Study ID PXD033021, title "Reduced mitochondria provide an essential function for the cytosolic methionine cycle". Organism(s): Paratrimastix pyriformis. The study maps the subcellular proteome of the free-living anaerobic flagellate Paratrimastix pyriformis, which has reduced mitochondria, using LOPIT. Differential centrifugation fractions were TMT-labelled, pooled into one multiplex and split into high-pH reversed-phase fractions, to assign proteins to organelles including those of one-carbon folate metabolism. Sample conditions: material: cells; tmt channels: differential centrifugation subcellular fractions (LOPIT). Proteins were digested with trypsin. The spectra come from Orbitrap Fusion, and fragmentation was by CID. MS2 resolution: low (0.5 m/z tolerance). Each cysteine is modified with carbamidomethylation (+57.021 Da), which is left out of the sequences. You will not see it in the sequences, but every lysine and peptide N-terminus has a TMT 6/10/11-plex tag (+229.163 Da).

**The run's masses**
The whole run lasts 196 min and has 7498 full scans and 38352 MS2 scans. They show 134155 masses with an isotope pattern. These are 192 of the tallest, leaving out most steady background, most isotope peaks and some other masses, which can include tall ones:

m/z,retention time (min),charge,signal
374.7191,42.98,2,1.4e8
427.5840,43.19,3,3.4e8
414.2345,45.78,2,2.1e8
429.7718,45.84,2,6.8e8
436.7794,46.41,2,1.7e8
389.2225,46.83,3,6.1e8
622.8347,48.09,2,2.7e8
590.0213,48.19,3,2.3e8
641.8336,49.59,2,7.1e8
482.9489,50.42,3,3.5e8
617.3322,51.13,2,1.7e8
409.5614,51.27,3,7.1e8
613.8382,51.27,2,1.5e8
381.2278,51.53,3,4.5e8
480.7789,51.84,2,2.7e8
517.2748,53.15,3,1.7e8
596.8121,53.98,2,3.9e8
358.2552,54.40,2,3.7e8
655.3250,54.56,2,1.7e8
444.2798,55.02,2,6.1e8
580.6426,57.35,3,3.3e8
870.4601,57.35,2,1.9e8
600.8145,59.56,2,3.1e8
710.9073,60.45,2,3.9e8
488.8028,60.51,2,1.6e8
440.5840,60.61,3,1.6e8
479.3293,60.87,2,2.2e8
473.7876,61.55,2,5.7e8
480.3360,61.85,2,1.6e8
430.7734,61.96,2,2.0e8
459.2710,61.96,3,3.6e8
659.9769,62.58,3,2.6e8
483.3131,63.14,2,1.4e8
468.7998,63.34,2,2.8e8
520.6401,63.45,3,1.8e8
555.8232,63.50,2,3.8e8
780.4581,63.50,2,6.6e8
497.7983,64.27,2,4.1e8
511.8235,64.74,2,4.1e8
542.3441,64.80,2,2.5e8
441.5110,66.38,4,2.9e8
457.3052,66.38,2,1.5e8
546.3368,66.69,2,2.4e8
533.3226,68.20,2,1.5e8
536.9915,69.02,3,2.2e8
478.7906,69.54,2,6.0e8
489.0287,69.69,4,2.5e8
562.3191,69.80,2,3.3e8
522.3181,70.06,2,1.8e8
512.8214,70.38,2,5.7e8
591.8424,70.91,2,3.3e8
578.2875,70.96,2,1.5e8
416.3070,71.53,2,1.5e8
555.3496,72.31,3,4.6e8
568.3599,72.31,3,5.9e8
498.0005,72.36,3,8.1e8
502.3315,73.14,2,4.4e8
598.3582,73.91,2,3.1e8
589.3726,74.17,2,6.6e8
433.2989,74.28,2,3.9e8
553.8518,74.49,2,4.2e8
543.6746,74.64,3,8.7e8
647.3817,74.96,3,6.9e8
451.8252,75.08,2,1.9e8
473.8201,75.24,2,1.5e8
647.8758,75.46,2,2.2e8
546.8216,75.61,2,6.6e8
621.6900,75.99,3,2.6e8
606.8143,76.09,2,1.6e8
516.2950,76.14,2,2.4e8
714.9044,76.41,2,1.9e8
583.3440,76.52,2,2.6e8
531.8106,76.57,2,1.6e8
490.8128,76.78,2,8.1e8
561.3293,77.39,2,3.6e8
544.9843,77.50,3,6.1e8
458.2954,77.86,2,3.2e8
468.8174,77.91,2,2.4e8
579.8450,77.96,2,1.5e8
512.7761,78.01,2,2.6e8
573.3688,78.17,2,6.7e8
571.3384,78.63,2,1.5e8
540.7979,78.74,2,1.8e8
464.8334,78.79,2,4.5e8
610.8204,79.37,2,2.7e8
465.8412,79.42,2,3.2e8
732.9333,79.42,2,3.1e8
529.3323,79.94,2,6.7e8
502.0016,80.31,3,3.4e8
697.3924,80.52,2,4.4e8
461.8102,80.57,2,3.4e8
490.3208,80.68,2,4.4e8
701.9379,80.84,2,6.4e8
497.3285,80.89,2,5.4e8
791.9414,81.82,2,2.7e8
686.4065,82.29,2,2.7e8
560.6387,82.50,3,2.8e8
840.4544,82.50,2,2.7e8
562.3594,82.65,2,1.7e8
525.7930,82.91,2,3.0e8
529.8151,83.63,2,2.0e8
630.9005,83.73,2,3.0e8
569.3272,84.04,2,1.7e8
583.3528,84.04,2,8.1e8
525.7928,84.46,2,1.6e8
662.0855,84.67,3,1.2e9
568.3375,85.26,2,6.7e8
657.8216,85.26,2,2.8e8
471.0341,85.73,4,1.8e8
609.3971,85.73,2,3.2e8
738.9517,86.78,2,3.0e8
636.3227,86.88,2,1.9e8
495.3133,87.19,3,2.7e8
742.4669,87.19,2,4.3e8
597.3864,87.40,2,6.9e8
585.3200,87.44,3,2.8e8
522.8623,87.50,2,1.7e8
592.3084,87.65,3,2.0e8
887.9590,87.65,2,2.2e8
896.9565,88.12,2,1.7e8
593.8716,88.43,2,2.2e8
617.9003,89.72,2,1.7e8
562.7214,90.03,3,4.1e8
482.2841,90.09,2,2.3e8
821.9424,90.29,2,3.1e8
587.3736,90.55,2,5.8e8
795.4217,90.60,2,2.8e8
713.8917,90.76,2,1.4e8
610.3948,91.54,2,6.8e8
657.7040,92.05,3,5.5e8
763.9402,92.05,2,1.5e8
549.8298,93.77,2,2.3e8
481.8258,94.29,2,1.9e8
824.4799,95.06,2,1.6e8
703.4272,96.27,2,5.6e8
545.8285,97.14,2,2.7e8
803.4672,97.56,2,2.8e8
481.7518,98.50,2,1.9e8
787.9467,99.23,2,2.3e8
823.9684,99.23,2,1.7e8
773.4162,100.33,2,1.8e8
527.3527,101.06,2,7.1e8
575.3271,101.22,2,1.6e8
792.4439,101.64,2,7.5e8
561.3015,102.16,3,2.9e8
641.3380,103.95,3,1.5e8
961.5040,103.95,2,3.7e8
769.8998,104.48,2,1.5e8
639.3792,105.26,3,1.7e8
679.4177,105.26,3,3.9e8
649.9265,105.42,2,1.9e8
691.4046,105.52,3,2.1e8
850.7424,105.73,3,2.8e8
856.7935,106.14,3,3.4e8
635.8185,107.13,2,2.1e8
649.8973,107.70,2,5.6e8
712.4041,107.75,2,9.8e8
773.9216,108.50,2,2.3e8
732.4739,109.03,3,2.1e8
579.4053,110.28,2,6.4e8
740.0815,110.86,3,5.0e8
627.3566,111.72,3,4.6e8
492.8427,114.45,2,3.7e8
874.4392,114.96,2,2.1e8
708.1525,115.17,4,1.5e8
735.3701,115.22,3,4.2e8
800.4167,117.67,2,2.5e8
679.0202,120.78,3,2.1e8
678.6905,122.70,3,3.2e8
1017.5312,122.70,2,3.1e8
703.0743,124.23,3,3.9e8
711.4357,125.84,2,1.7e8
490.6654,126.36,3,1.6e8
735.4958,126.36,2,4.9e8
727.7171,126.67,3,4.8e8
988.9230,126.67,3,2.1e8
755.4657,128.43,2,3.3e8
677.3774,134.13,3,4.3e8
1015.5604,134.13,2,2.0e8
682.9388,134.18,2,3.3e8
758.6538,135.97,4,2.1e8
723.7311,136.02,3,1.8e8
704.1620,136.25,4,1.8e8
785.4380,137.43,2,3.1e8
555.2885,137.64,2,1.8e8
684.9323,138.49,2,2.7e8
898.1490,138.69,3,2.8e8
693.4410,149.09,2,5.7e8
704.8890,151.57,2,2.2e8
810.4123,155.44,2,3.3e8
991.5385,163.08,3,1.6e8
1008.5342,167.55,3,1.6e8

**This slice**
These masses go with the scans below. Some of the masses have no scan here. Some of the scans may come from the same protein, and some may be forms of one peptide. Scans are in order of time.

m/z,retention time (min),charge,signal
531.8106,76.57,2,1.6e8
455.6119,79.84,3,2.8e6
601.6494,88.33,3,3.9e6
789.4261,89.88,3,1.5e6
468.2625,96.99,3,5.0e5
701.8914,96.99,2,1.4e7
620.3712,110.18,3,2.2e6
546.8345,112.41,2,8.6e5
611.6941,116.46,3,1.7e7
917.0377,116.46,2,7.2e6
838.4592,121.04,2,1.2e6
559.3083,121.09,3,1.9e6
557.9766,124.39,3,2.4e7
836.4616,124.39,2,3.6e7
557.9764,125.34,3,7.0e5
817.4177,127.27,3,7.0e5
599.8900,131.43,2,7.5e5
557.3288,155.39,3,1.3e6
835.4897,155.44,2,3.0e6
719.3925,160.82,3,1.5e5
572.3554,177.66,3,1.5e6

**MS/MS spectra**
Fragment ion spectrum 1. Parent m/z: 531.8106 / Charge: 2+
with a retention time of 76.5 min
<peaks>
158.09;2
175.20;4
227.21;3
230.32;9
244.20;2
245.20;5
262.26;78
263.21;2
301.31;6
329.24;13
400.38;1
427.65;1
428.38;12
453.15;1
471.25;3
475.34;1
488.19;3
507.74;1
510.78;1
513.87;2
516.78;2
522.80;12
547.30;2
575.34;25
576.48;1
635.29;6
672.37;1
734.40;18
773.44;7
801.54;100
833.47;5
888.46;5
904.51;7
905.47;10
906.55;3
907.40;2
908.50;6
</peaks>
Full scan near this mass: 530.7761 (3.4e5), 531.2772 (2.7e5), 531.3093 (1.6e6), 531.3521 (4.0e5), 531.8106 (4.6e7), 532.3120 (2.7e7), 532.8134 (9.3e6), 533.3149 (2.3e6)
Labelled peaks: 175.20 = y1+ +R, 262.26 = y2+ +S, 488.19 = y4+ +PE, 635.29 = y5+ +F, 734.40 = y6+ +V, 329.24 = b1+ +V, 428.38 = b2+ +V, 575.34 = b3+ +F, 801.54 = b5+ +PE, 888.46 = b6+ +S, 245.20 = y2-NH3+, 471.25 = y4-NH3+, 301.31 = a1+, 773.44 = a5+, 522.80 = precursor-H2O++, 576.48 = b3+ isotope
Peptide matches:
1. VVFPESR | almost certain, 99%

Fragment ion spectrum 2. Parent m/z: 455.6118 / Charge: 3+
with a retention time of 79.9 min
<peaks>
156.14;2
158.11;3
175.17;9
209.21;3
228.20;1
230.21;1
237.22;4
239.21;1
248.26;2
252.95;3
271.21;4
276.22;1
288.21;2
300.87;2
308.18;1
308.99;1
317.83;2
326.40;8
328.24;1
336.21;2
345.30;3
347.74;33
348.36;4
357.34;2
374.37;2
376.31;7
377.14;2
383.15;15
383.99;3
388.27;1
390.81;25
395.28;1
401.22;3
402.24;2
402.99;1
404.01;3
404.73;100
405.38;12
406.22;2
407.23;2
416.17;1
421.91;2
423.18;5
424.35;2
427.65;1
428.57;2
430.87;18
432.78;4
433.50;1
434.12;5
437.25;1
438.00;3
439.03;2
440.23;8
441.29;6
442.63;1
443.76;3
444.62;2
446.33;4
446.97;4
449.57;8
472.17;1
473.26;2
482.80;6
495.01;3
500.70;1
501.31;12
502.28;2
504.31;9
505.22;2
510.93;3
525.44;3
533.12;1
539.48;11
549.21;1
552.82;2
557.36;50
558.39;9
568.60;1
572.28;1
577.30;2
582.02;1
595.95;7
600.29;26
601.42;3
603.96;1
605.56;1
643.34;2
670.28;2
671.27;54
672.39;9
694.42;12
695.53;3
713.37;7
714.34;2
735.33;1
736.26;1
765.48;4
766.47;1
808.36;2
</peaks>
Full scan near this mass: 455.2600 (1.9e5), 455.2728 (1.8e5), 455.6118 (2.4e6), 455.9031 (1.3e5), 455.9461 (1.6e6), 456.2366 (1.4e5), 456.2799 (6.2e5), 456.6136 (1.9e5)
Labelled peaks: 175.17 = y1+ +R, 401.22 = y3+ +LL, 557.36 = y5+ +VG, 694.42 = y6+ +H, 347.74 = y6++, 765.48 = y7+ +A, 383.15 = y7++, 432.78 = y8++ +V, 510.93 = y10++ +GV, 345.30 = b1+ +D, 501.31 = b3+ +GV, 600.29 = b4+ +V, 671.27 = b5+ +A, 404.73 = b6++ +H, 539.48 = b9++ +VGL, 595.95 = b10++ +L, 158.11 = y1-NH3+, 502.28 = b3+ isotope, 558.39 = y5+ isotope, 601.42 = b4+ isotope, 672.39 = b5+ isotope, 695.53 = y6+ isotope, 766.47 = y7+ isotope
Peptide matches:
1. DGVVAHVGLLR | almost certain, 99%

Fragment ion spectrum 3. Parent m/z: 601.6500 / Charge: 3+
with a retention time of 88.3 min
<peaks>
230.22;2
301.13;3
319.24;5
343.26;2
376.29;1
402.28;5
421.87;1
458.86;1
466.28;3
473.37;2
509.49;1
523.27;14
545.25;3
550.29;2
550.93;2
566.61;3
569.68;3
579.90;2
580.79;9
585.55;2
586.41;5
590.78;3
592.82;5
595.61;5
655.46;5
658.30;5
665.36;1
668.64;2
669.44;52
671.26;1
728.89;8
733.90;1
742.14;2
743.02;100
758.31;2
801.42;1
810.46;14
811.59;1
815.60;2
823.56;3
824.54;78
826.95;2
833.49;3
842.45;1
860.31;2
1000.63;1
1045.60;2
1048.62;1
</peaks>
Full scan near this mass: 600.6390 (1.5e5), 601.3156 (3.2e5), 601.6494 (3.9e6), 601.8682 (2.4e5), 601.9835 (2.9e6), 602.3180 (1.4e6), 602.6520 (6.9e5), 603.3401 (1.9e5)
Labelled peaks: 319.24 = y2+ +YH, 466.28 = y3+ +F, 758.31 = y5+ +YE, 402.28 = b3++ +KSE, 523.27 = b5++ +LE, 669.44 = b7++ +YE, 743.02 = b8++ +F, 824.54 = b9++ +Y, 301.13 = y2-H2O+
Peptide matches:
1. KSELEYEFYH | almost certain, 99%

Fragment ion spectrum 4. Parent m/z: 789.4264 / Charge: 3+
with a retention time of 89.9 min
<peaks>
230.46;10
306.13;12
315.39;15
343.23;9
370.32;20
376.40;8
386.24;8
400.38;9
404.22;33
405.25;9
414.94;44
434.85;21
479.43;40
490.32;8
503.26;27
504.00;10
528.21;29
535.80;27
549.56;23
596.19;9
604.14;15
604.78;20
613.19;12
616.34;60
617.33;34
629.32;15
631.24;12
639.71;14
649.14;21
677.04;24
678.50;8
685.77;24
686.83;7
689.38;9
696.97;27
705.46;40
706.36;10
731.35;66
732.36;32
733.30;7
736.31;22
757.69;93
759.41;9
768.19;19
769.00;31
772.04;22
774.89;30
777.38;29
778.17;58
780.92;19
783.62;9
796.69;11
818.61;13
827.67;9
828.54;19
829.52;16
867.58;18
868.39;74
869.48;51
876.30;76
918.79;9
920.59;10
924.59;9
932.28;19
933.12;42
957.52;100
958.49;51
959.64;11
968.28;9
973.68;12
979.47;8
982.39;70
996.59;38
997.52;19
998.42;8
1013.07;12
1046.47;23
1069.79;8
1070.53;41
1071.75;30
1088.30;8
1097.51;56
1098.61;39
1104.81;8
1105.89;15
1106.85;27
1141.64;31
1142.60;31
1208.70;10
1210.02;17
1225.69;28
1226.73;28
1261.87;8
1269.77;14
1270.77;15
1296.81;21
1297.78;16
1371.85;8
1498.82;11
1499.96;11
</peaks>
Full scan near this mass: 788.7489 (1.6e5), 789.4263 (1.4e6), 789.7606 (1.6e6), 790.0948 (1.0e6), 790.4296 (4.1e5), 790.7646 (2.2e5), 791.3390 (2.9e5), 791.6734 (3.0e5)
Labelled peaks: 404.22 = y3+ +QTR, 503.26 = y4+ +V, 616.34 = y5+ +L, 731.35 = y6+ +D, 868.39 = y7+ +H, 434.85 = y7++, 996.59 = y8+ +Q, 1097.51 = y9+ +T, 549.56 = y9++, 1225.69 = y10+ +Q, 649.14 = y11++ +A, 705.46 = y12++ +L, 343.23 = b1+ +L, 400.38 = b2+ +G, 629.32 = b4+ +QT, 828.54 = b6+ +QA, 957.52 = b7+ +E, 479.43 = b7++, 1070.53 = b8+ +L, 1141.64 = b9+ +A, 1269.77 = b10+ +Q, 685.77 = b11++ +T, 1498.82 = b12+ +Q, 818.61 = b13++ +H, 876.30 = b14++ +D, 982.39 = b16++ +LV, 386.24 = y3-H2O+, 979.47 = y8-NH3+, 677.04 = b11-H2O++, 783.62 = precursor-H2O+++, 405.25 = y3+ isotope, 732.36 = y6+ isotope, 958.49 = b7+ isotope, 997.52 = y8+ isotope, 1098.61 = y9+ isotope, 1499.96 = b12+ isotope
Peptide matches:
1. LGQTQAELAQTQHDLVQTR | almost certain, 99%

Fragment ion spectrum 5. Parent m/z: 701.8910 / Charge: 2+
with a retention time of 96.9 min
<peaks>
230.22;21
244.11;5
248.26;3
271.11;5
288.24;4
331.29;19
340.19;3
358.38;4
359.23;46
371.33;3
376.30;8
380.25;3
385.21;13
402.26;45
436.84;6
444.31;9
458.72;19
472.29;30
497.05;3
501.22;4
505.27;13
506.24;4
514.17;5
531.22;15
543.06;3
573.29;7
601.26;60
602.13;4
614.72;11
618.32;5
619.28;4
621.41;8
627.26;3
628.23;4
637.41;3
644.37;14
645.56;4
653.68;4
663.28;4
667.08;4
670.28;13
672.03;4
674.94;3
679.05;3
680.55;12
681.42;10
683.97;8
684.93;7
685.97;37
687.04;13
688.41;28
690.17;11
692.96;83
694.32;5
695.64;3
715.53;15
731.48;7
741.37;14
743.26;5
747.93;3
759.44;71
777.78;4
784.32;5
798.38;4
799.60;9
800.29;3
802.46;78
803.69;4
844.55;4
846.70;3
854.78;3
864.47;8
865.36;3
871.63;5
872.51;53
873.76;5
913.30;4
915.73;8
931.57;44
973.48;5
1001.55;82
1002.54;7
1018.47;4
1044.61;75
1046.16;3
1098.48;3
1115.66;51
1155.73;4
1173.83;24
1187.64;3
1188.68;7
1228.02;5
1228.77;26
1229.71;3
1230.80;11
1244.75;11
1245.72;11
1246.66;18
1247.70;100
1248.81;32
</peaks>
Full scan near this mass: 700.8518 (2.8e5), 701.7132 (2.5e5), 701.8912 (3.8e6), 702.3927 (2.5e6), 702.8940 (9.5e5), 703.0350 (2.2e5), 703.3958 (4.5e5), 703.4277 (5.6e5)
Labelled peaks: 288.24 = y2+ +IR, 402.26 = y3+ +N, 531.22 = y4+ +E, 644.37 = y5+ +I, 715.53 = y6+ +A, 802.46 = y7+ +S, 931.57 = y8+ +E, 1044.61 = y9+ +L, 359.23 = b1+ +E, 472.29 = b2+ +L, 601.26 = b3+ +E, 688.41 = b4+ +S, 759.44 = b5+ +A, 872.51 = b6+ +I, 1001.55 = b7+ +E, 1115.66 = b8+ +N, 1228.77 = b9+ +I, 385.21 = y3-NH3+, 670.28 = b4-H2O+, 741.37 = b5-H2O+, 1098.48 = b8-NH3+, 331.29 = a1+, 444.31 = a2+, 573.29 = a3+, 844.55 = a6+, 692.96 = precursor-H2O++, 602.13 = b3+ isotope, 645.56 = y5+ isotope, 1002.54 = b7+ isotope, 1229.71 = b9+ isotope
Peptide matches:
1. ELESAIENIR | almost certain, 99%

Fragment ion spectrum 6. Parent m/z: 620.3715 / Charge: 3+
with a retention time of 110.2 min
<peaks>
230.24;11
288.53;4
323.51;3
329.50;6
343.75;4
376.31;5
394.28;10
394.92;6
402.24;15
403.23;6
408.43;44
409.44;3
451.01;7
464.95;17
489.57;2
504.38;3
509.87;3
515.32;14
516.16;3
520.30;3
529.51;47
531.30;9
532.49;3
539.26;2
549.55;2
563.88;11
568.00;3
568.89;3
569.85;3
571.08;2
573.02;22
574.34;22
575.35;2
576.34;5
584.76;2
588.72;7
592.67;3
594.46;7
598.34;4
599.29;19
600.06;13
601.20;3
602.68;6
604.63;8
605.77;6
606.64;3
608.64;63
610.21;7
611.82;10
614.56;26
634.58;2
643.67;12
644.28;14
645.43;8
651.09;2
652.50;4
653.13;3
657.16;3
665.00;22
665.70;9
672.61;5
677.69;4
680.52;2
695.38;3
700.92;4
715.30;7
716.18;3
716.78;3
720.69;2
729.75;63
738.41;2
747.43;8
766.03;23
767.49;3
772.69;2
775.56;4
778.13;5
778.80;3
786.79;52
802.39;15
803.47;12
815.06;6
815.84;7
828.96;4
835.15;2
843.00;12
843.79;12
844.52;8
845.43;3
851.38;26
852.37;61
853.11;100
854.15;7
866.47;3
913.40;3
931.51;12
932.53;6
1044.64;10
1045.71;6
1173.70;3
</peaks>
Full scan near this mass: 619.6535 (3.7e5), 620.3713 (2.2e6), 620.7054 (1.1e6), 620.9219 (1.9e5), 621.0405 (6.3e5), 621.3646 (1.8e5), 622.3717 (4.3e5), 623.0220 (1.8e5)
Relative to scan 5, the neutral mass is about 456.33 Da heavier. The peaks in common include that scan's y3+, y4+, y5+, y6+, y7+, y8+ and y9+.
Labelled peaks: 402.24 = y3+ +NIR, 531.30 = y4+ +E, 644.28 = y5+ +I, 715.30 = y6+ +A, 802.39 = y7+ +S, 931.51 = y8+ +E, 1044.64 = y9+ +L, 1173.70 = y10+ +E, 766.03 = y11++ +K, 408.43 = b3++ +VKE, 464.95 = b4++ +L, 529.51 = b5++ +E, 573.02 = b6++ +S, 608.64 = b7++ +A, 665.00 = b8++ +I, 729.75 = b9++ +E, 786.79 = b10++ +N, 843.00 = b11++ +I, 563.88 = b6-H2O++, 599.29 = b7-H2O++, 614.56 = precursor-H2O+++, 403.23 = y3+ isotope, 532.49 = y4+ isotope, 716.18 = y6+ isotope, 932.53 = y8+ isotope, 1045.71 = y9+ isotope
Peptide matches:
1. VKELESAIENIR | almost certain, 99%

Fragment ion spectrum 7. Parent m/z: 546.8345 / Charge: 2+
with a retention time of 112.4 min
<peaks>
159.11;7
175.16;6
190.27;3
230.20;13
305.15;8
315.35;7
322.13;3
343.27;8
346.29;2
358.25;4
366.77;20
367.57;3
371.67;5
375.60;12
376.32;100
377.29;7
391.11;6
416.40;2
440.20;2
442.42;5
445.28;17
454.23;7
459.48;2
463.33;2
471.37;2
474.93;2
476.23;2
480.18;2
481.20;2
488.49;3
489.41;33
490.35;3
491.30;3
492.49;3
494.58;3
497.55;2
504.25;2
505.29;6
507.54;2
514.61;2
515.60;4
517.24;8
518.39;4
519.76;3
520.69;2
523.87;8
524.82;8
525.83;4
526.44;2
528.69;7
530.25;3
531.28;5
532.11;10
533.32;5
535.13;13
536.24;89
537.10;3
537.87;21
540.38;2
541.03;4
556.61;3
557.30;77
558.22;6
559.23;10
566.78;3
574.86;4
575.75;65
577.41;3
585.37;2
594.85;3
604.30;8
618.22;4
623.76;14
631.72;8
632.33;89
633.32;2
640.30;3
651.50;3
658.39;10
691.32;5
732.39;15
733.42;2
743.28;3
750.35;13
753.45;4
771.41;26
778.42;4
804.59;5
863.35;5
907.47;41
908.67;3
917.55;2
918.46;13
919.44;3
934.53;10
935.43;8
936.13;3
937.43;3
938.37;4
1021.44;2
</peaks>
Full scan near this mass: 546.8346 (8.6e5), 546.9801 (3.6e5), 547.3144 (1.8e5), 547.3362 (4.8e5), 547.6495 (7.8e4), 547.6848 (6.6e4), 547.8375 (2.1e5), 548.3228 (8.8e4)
Labelled peaks: 175.16 = y1+ +R, 322.13 = y2+ +F, 536.24 = y4+ +TL, 750.35 = y6+ +VD, 375.60 = y6++, 343.27 = b1+ +I, 442.42 = b2+ +V, 557.30 = b3+ +D, 658.39 = b4+ +T, 771.41 = b5+ +L, 918.46 = b6+ +F, 305.15 = y2-NH3+, 732.39 = y6-H2O+, 366.77 = y6-H2O++, 640.30 = b4-H2O+, 753.45 = b5-H2O+, 537.87 = precursor-H2O++, 537.10 = y4+ isotope, 558.22 = b3+ isotope, 919.44 = b6+ isotope
Peptide matches:
1. IVDTLFR | almost certain, 99%

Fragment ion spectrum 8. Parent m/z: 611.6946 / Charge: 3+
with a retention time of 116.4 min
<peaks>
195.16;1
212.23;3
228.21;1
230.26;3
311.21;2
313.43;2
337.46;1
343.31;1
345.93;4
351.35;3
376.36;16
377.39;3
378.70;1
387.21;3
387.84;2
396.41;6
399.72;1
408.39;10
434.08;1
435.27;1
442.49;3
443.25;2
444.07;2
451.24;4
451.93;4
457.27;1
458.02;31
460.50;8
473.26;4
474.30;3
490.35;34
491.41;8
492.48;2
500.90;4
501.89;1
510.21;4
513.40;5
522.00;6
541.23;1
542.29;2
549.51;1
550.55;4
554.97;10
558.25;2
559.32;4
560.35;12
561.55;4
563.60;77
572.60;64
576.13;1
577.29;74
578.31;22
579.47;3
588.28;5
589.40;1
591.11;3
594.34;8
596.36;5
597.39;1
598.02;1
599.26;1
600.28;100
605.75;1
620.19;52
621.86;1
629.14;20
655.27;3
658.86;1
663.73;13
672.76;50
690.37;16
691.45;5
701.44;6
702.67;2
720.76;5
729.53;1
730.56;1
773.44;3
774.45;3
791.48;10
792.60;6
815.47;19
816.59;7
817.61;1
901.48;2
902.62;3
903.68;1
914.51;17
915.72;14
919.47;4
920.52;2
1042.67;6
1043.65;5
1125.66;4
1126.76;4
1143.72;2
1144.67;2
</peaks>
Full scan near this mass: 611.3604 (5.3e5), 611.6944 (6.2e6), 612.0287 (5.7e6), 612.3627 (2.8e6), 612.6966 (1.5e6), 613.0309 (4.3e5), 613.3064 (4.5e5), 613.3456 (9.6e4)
Labelled peaks: 376.36 = y1+ +K, 490.35 = y2+ +N, 577.29 = y3+ +S, 690.37 = y4+ +L, 791.48 = y5+ +T, 919.47 = y6+ +Q, 460.50 = y6++, 588.28 = b3+ +LMN, 701.44 = b4+ +L, 815.47 = b5+ +N, 408.39 = b5++, 914.51 = b6+ +V, 458.02 = b6++, 1042.67 = b7+ +Q, 572.60 = b8++ +T, 629.14 = b9++ +L, 672.76 = b10++ +S, 473.26 = y2-NH3+, 559.32 = y3-H2O+, 773.44 = y5-H2O+, 774.45 = y5-NH3+, 901.48 = y6-H2O+, 1125.66 = b8-H2O+, 563.60 = b8-H2O++, 620.19 = b9-H2O++, 560.35 = a3+ or y3-NH3+, 377.39 = y1+ isotope, 491.41 = y2+ isotope, 578.31 = y3+ isotope, 589.40 = b3+ isotope, 691.45 = y4+ isotope, 792.60 = y5+ isotope, 816.59 = b5+ isotope, 920.52 = y6+ isotope, 1043.65 = b7+ isotope
Peptide matches:
1. LMNLNVQTLSNK | almost certain, 99%

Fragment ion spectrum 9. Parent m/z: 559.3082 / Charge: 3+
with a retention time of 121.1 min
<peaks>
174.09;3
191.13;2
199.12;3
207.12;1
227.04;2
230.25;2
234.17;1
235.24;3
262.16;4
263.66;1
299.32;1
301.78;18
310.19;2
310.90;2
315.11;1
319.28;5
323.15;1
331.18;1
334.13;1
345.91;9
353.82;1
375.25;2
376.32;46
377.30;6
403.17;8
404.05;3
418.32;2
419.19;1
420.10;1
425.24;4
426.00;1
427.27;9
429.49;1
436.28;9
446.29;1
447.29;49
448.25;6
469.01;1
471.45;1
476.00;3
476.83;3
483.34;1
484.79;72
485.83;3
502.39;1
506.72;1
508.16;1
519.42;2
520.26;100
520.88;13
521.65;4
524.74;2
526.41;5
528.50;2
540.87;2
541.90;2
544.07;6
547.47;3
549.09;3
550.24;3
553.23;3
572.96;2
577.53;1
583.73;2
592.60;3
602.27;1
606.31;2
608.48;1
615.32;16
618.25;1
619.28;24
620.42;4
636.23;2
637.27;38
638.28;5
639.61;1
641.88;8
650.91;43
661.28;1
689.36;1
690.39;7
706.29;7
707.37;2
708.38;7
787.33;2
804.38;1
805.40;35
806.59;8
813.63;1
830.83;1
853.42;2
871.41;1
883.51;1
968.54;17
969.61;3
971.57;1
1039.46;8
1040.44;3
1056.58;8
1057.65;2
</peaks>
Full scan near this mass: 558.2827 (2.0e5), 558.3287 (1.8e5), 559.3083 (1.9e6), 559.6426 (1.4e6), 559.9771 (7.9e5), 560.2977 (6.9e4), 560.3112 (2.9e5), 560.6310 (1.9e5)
Labelled peaks: 376.32 = y1+ +K, 447.29 = y2+ +A, 637.27 = y3+ +W(+3.99), 319.28 = y3++, 708.38 = y4+ +A, 436.28 = y5++ +Y, 550.24 = y7++ +EV, 706.29 = b4+, 805.40 = b5+ +V, 403.17 = b5++, 968.54 = b6+ +Y, 484.79 = b6++, 1039.46 = b7+ +A, 520.26 = b7++, 615.32 = b8++ +W(+3.99), 619.28 = y3-H2O+, 690.39 = y4-H2O+, 448.25 = y2+ isotope, 638.28 = y3+ isotope, 707.37 = b4+ isotope, 806.59 = b5+ isotope, 969.61 = b6+ isotope, 1040.44 = b7+ isotope
Peptide matches:
1. FEAEVYAW(+3.99)AK | highly likely, 90%

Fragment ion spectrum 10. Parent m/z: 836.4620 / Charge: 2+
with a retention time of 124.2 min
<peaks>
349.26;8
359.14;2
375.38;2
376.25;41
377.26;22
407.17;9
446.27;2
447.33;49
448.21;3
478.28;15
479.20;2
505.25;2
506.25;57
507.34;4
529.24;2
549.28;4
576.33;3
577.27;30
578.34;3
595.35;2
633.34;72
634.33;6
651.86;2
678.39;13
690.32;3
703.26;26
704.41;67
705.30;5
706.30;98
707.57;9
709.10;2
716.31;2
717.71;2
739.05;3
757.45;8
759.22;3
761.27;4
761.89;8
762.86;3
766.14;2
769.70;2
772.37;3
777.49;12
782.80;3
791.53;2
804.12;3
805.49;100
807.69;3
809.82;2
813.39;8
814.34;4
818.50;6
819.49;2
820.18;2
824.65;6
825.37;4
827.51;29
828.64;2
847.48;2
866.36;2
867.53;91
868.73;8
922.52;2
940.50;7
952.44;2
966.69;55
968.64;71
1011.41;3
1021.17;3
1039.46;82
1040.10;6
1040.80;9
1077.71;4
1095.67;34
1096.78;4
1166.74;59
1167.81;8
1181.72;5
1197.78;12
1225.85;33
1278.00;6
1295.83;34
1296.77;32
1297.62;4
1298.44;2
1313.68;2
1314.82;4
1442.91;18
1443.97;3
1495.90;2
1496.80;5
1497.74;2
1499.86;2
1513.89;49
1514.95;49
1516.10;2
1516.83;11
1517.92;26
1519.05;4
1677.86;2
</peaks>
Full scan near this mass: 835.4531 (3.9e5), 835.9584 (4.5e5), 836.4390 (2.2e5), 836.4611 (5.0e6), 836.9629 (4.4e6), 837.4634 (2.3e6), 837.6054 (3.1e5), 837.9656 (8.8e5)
Relative to scan 9, the neutral mass is about 3.99 Da lighter. Shared peaks include scan 9's b4+, b5+, b6+, b7+, y1+ and y2+. Shifted by that mass: that scan's y3+ to 633.34, y4+ to 704.41.
Labelled peaks: 376.25 = y1+ +K, 447.33 = y2+ +A, 633.34 = y3+ +W, 704.41 = y4+ +A, 867.53 = y5+ +Y, 966.69 = y6+ +V, 1095.67 = y7+ +E, 1166.74 = y8+ +A, 1295.83 = y9+ +E, 506.25 = b2+ +FE, 577.27 = b3+ +A, 706.30 = b4+ +E, 805.49 = b5+ +V, 968.64 = b6+ +Y, 1039.46 = b7+ +A, 1225.85 = b8+ +W, 1077.71 = y7-H2O+, 349.26 = a1+, 478.28 = a2+, 549.28 = a3+, 678.39 = a4+, 777.49 = a5+, 940.50 = a6+, 1197.78 = a8+, 827.51 = precursor-H2O++, 448.21 = y2+ isotope, 507.34 = b2+ isotope, 578.34 = b3+ isotope, 634.33 = y3+ isotope, 705.30 = y4+ isotope, 868.73 = y5+ isotope, 1096.78 = y7+ isotope, 1167.81 = y8+ isotope
Peptide matches:
1. FEAEVYAWAK | almost certain, 99%

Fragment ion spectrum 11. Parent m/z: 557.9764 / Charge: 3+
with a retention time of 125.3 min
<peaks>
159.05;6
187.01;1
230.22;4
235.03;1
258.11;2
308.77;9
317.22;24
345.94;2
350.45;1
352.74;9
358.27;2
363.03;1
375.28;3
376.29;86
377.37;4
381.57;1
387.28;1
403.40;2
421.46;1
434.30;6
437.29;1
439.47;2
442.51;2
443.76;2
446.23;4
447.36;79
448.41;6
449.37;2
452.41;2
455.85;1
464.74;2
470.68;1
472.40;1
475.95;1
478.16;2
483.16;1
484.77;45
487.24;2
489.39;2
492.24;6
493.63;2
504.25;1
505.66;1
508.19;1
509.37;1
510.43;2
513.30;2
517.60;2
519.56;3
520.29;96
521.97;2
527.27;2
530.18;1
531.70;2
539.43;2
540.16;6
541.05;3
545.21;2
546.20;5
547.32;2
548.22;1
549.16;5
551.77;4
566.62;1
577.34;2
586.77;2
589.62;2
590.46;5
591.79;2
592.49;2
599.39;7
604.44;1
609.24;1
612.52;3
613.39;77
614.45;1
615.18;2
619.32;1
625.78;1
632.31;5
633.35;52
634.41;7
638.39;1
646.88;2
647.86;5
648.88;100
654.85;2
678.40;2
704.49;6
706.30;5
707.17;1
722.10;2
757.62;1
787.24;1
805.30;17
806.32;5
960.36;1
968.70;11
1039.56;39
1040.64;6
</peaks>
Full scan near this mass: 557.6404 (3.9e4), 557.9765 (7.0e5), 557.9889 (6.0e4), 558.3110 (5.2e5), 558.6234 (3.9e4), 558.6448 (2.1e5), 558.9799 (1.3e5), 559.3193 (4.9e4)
The same neutral mass as scan 10, at another charge. Shared peaks include that scan's b4+, b5+, b6+, b7+, y1+, y2+, y3+ and y4+.
Labelled peaks: 376.29 = y1+ +K, 447.36 = y2+ +A, 633.35 = y3+ +W, 317.22 = y3++, 704.49 = y4+ +A, 352.74 = y4++, 434.30 = y5++ +Y, 577.34 = b3+ +FEA, 706.30 = b4+ +E, 805.30 = b5+ +V, 968.70 = b6+ +Y, 484.77 = b6++, 1039.56 = b7+ +A, 520.29 = b7++, 613.39 = b8++ +W, 159.05 = imm. W, 448.41 = y2+ isotope, 634.41 = y3+ isotope, 707.17 = b4+ isotope, 806.32 = b5+ isotope, 1040.64 = b7+ isotope
Peptide matches:
1. FEAEVYAWAK | almost certain, 99%

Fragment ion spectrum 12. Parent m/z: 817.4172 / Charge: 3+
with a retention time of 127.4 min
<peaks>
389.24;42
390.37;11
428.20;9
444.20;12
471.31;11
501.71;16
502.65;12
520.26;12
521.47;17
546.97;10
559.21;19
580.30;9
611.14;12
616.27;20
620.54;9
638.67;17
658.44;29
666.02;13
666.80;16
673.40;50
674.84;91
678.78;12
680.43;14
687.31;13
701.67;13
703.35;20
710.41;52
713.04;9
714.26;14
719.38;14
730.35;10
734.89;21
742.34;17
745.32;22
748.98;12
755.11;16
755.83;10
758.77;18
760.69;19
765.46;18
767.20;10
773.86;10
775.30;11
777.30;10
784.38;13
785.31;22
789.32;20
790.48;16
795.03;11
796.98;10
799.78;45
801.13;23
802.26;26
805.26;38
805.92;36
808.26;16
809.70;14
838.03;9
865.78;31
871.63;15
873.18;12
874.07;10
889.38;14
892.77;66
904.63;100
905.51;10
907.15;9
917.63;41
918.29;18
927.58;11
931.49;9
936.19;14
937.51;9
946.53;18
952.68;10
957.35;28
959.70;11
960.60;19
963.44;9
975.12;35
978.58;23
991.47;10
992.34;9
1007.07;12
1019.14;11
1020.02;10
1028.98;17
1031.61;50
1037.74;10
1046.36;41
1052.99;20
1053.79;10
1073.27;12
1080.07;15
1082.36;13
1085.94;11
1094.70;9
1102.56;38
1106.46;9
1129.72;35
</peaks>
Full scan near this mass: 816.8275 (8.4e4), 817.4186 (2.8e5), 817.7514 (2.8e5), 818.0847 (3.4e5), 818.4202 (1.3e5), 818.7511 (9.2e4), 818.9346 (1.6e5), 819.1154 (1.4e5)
Labelled peaks: 389.24 = y3+ +TLR, 673.40 = y7+, 917.63 = y9+ +DE, 1102.56 = y11+ +AN, 730.35 = y14++ +DNQ, 773.86 = y15++ +S, 444.20 = b2+ +LT, 658.44 = b4+ +DV, 805.26 = b5+ +F, 904.63 = b6+ +V, 991.47 = b7+ +S, 674.84 = b10++ +DNQ, 710.41 = b11++ +A, 975.12 = b17++, 1129.72 = b20-H2O++, 559.21 = b3+ or y5+, 616.27 = y6+ or y12++, 946.53 = y18++ or b16++, 1031.61 = y10+ or b18++, 390.37 = y3+ isotope, 905.51 = b6+ isotope
Peptide matches:
1. LTDVFVSDNQANDEGGGITLR | almost certain, 99%

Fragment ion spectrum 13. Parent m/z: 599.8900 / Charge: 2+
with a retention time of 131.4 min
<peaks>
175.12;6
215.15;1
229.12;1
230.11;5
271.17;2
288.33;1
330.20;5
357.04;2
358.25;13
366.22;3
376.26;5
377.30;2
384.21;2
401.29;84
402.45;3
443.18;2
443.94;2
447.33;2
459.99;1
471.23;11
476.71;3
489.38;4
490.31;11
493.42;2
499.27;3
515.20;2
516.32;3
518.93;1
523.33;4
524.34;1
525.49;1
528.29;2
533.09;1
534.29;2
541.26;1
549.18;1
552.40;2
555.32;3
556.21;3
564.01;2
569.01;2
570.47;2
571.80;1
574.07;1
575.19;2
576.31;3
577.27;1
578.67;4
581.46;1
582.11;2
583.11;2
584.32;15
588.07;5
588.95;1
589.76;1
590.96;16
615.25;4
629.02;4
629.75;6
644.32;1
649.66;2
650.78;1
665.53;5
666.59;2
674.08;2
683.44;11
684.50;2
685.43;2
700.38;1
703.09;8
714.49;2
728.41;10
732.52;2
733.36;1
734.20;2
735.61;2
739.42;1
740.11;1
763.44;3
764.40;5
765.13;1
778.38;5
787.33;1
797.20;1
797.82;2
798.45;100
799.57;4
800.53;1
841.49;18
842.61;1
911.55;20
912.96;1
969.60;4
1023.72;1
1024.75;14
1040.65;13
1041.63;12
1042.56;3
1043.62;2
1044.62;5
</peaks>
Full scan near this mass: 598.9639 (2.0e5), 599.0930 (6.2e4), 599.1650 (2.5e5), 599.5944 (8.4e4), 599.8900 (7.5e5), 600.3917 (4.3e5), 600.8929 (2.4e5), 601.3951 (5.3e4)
Labelled peaks: 175.12 = y1+ +R, 401.29 = y3+ +LL, 516.32 = y4+ +D, 728.41 = y6+ +LV, 841.49 = y7+ +L, 358.25 = b1+ +Q, 471.23 = b2+ +L, 584.32 = b3+ +L, 683.44 = b4+ +V, 798.45 = b5+ +D, 911.55 = b6+ +L, 1024.75 = b7+ +L, 271.17 = y2-NH3+, 384.21 = y3-NH3+, 499.27 = y4-NH3+, 665.53 = b4-H2O+, 330.20 = a1+, 590.96 = precursor-H2O++, 402.45 = y3+ isotope, 666.59 = b4-H2O+ isotope, 684.50 = b4+ isotope, 799.57 = b5+ isotope, 842.61 = y7+ isotope
Peptide matches:
1. QLLVDLLR | almost certain, 99%

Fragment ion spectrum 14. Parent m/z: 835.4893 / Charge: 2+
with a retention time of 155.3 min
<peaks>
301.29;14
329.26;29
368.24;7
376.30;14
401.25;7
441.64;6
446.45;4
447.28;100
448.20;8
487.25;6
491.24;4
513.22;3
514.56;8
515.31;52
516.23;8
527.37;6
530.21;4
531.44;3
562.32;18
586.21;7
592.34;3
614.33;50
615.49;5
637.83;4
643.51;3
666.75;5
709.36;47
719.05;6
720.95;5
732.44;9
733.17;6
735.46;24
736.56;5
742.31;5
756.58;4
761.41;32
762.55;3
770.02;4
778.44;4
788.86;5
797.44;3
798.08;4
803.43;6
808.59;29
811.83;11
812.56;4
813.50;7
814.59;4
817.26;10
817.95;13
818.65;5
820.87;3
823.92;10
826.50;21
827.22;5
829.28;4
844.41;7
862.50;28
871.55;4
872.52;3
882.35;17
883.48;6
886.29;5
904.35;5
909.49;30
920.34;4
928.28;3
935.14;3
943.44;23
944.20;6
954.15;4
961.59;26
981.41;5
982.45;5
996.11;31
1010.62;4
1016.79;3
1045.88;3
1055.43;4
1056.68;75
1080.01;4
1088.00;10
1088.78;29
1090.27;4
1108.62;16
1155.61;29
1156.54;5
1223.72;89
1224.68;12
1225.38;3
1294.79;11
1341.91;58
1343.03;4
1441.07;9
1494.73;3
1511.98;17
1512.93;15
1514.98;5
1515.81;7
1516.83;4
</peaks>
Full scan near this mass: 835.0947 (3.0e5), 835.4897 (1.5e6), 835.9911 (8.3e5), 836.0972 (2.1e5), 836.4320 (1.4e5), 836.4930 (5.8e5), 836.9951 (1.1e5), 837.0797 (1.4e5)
Labelled peaks: 376.30 = y1+ +K, 447.28 = y2+ +A, 562.32 = y3+ +D, 709.36 = y4+ +F, 808.59 = y5+ +V, 909.49 = y6+ +T, 1056.68 = y7+ +F, 1155.61 = y8+ +V, 1341.91 = y9+ +W, 329.26 = b1+ +V, 515.31 = b2+ +W, 614.33 = b3+ +V, 761.41 = b4+ +F, 862.50 = b5+ +T, 961.59 = b6+ +V, 1108.62 = b7+ +F, 1223.72 = b8+ +D, 1294.79 = b9+ +A, 844.41 = b5-H2O+, 301.29 = a1+, 487.25 = a2+, 826.50 = precursor-H2O++, 448.20 = y2+ isotope, 516.23 = b2+ isotope, 615.49 = b3+ isotope, 762.55 = b4+ isotope, 1156.54 = y8+ isotope, 1224.68 = b8+ isotope, 1343.03 = y9+ isotope
Peptide matches:
1. VWVFTVFDAK | almost certain, 99%

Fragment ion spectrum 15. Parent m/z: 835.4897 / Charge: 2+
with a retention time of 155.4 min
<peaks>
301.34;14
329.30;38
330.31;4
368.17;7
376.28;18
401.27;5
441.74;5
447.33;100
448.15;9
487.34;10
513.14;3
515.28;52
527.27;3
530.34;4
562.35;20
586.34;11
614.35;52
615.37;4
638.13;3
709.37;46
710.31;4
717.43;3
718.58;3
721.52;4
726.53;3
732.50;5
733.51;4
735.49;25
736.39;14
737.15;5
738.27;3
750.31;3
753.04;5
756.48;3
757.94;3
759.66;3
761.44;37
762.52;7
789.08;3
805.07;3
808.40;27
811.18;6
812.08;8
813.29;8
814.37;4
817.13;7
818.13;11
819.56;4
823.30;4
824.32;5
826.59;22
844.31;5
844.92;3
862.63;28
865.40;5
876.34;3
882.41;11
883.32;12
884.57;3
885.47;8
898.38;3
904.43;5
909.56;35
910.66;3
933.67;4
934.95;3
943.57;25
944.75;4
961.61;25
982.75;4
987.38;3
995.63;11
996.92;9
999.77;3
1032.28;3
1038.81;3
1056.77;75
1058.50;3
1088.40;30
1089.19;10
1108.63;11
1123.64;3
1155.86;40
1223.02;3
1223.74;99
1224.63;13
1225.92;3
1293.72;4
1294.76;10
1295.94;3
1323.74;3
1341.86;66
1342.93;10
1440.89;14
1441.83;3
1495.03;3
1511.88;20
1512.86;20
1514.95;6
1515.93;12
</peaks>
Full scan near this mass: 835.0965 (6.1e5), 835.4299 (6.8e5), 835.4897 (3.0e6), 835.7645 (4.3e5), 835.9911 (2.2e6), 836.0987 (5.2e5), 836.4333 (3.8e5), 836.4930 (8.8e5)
Same precursor as scan 14 and at about the same time. Recurring here: scan 14's y2+, y3+, y4+, y5+, y6+, y7+, y8+ and y9+.
Labelled peaks: 376.28 = y1+ +K, 447.33 = y2+ +A, 562.35 = y3+ +D, 709.37 = y4+ +F, 808.40 = y5+ +V, 909.56 = y6+ +T, 1056.77 = y7+ +F, 1155.86 = y8+ +V, 1341.86 = y9+ +W, 329.30 = b1+ +V, 515.28 = b2+ +W, 614.35 = b3+ +V, 761.44 = b4+ +F, 862.63 = b5+ +T, 961.61 = b6+ +V, 1108.63 = b7+ +F, 1223.74 = b8+ +D, 1294.76 = b9+ +A, 1323.74 = y9-H2O+, 943.57 = b6-H2O+, 301.34 = a1+, 487.34 = a2+, 586.34 = a3+, 826.59 = precursor-H2O++, 448.15 = y2+ isotope, 615.37 = b3+ isotope, 710.31 = y4+ isotope, 762.52 = b4+ isotope, 910.66 = y6+ isotope, 944.75 = b6-H2O+ isotope, 1224.63 = b8+ isotope, 1295.94 = b9+ isotope, 1342.93 = y9+ isotope
Peptide matches:
1. VWVFTVFDAK | almost certain, 99%

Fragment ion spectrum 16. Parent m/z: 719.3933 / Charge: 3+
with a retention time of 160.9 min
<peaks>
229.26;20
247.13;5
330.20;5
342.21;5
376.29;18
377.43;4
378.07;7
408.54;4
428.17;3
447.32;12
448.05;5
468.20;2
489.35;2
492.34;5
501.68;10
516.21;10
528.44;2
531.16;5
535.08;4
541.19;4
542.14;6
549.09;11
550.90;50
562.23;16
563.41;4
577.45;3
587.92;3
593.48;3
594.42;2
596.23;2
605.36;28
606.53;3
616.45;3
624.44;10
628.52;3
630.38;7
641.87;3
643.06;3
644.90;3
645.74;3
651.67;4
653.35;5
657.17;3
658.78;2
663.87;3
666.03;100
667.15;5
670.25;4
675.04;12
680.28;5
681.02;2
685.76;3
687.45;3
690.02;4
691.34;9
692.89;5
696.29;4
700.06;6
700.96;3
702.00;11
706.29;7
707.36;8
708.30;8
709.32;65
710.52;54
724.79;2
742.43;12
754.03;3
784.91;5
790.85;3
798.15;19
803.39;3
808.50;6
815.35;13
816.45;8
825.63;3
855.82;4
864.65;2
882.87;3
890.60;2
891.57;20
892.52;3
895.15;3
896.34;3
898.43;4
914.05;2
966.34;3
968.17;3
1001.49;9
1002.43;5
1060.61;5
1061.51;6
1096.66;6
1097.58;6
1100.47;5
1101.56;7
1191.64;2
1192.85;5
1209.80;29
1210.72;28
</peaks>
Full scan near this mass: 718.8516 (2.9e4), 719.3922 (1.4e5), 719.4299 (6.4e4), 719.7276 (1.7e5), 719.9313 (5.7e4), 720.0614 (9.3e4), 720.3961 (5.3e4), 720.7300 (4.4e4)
Relative to scan 15, this peptide measures about 486.19 Da heavier. The peaks in common include that scan's y1+, y2+, y3+, y4+ and y5+. Moved by the same mass: that scan's b1+ to 815.35 (b6+ here), b2+ to 1001.49 (b7+ here), b3+ to 1100.47 (b8+ here).
Labelled peaks: 376.29 = y1+ +K, 447.32 = y2+ +A, 562.23 = y3+ +D, 709.32 = y4+ +F, 808.50 = y5+ +V, 898.43 = y14++, 815.35 = b6+, 1001.49 = b7+ +W, 501.68 = b7++, 1100.47 = b8+ +V, 550.90 = b8++, 624.44 = b9++ +F, 675.04 = b10++ +T, 798.15 = b12++ +VF, 691.34 = y4-H2O+, 666.03 = b10-H2O++, 377.43 = y1+ isotope, 563.41 = y3+ isotope, 816.45 = b6+ isotope, 1002.43 = b7+ isotope
Peptide matches:
1. MSGPNVWVFTVFDAK | almost certain, 99%

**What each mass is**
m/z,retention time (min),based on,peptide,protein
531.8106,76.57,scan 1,VVFPESR,Uncharacterized protein (A0ABQ8UI14)
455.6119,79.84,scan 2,DGVVAHVGLLR,E3 ubiquitin-protein ligase HECTD1 (A0ABQ8UI26)
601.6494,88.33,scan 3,KSELEYEFYH,26S proteasome regulatory subunit 6B (A0ABQ8UPX1)
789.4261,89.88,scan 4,LGQTQAELAQTQHDLVQTR,E3 ubiquitin-protein ligase HECTD1 (A0ABQ8UI26)
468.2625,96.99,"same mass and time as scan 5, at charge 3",ELESAIENIR,26S proteasome regulatory subunit 6B (A0ABQ8UPX1)
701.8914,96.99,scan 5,ELESAIENIR,26S proteasome regulatory subunit 6B (A0ABQ8UPX1)
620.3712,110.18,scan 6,VKELESAIENIR,26S proteasome regulatory subunit 6B (A0ABQ8UPX1)
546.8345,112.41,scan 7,IVDTLFR,26S proteasome regulatory subunit 6B (A0ABQ8UPX1)
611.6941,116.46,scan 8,LMNLNVQTLSNK,Uncharacterized protein (A0ABQ8UI14)
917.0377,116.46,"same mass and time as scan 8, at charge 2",LMNLNVQTLSNK,Uncharacterized protein (A0ABQ8UI14)
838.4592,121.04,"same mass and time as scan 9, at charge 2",FEAEVYAW(+3.99)AK,Uncharacterized protein (A0ABQ8UI14)
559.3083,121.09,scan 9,FEAEVYAW(+3.99)AK,Uncharacterized protein (A0ABQ8UI14)
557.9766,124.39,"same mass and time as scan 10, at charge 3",FEAEVYAWAK,Uncharacterized protein (A0ABQ8UI14)
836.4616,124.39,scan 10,FEAEVYAWAK,Uncharacterized protein (A0ABQ8UI14)
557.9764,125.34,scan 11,FEAEVYAWAK,Uncharacterized protein (A0ABQ8UI14)
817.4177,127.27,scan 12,LTDVFVSDNQANDEGGGITLR,26S proteasome regulatory subunit 6B (A0ABQ8UPX1)
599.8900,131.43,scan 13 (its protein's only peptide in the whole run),QLLVDLLR,Uncharacterized protein (A0ABQ8UT62) (rests on one peptide)
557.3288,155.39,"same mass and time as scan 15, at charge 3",VWVFTVFDAK,Uncharacterized protein (A0ABQ8UI14)
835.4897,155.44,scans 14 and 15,VWVFTVFDAK,Uncharacterized protein (A0ABQ8UI14)
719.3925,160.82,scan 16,MSGPNVWVFTVFDAK,Uncharacterized protein (A0ABQ8UI14)
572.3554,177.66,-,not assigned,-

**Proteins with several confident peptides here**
- Scans 1, 8, 9, 10, 11, 14, 15 and 16: 5 peptides of Uncharacterized protein (PAPYR_5406, A0ABQ8UI14). These scans cover residues 236-252, 263-274 and 292-306 of its 403 residues.
- Scans 2 and 4: 2 peptides of E3 ubiquitin-protein ligase HECTD1 (PAPYR_6347, A0ABQ8UI26). These scans cover residues 177-187 and 240-258 of its 574 residues.
- Scans 3, 5, 6, 7 and 12: 5 peptides of 26S proteasome regulatory subunit 6B (PAPYR_3139, A0ABQ8UPX1). These scans cover residues 688-694, 1071-1091, 1943-1954 and 2308-2317 of its 2317 residues.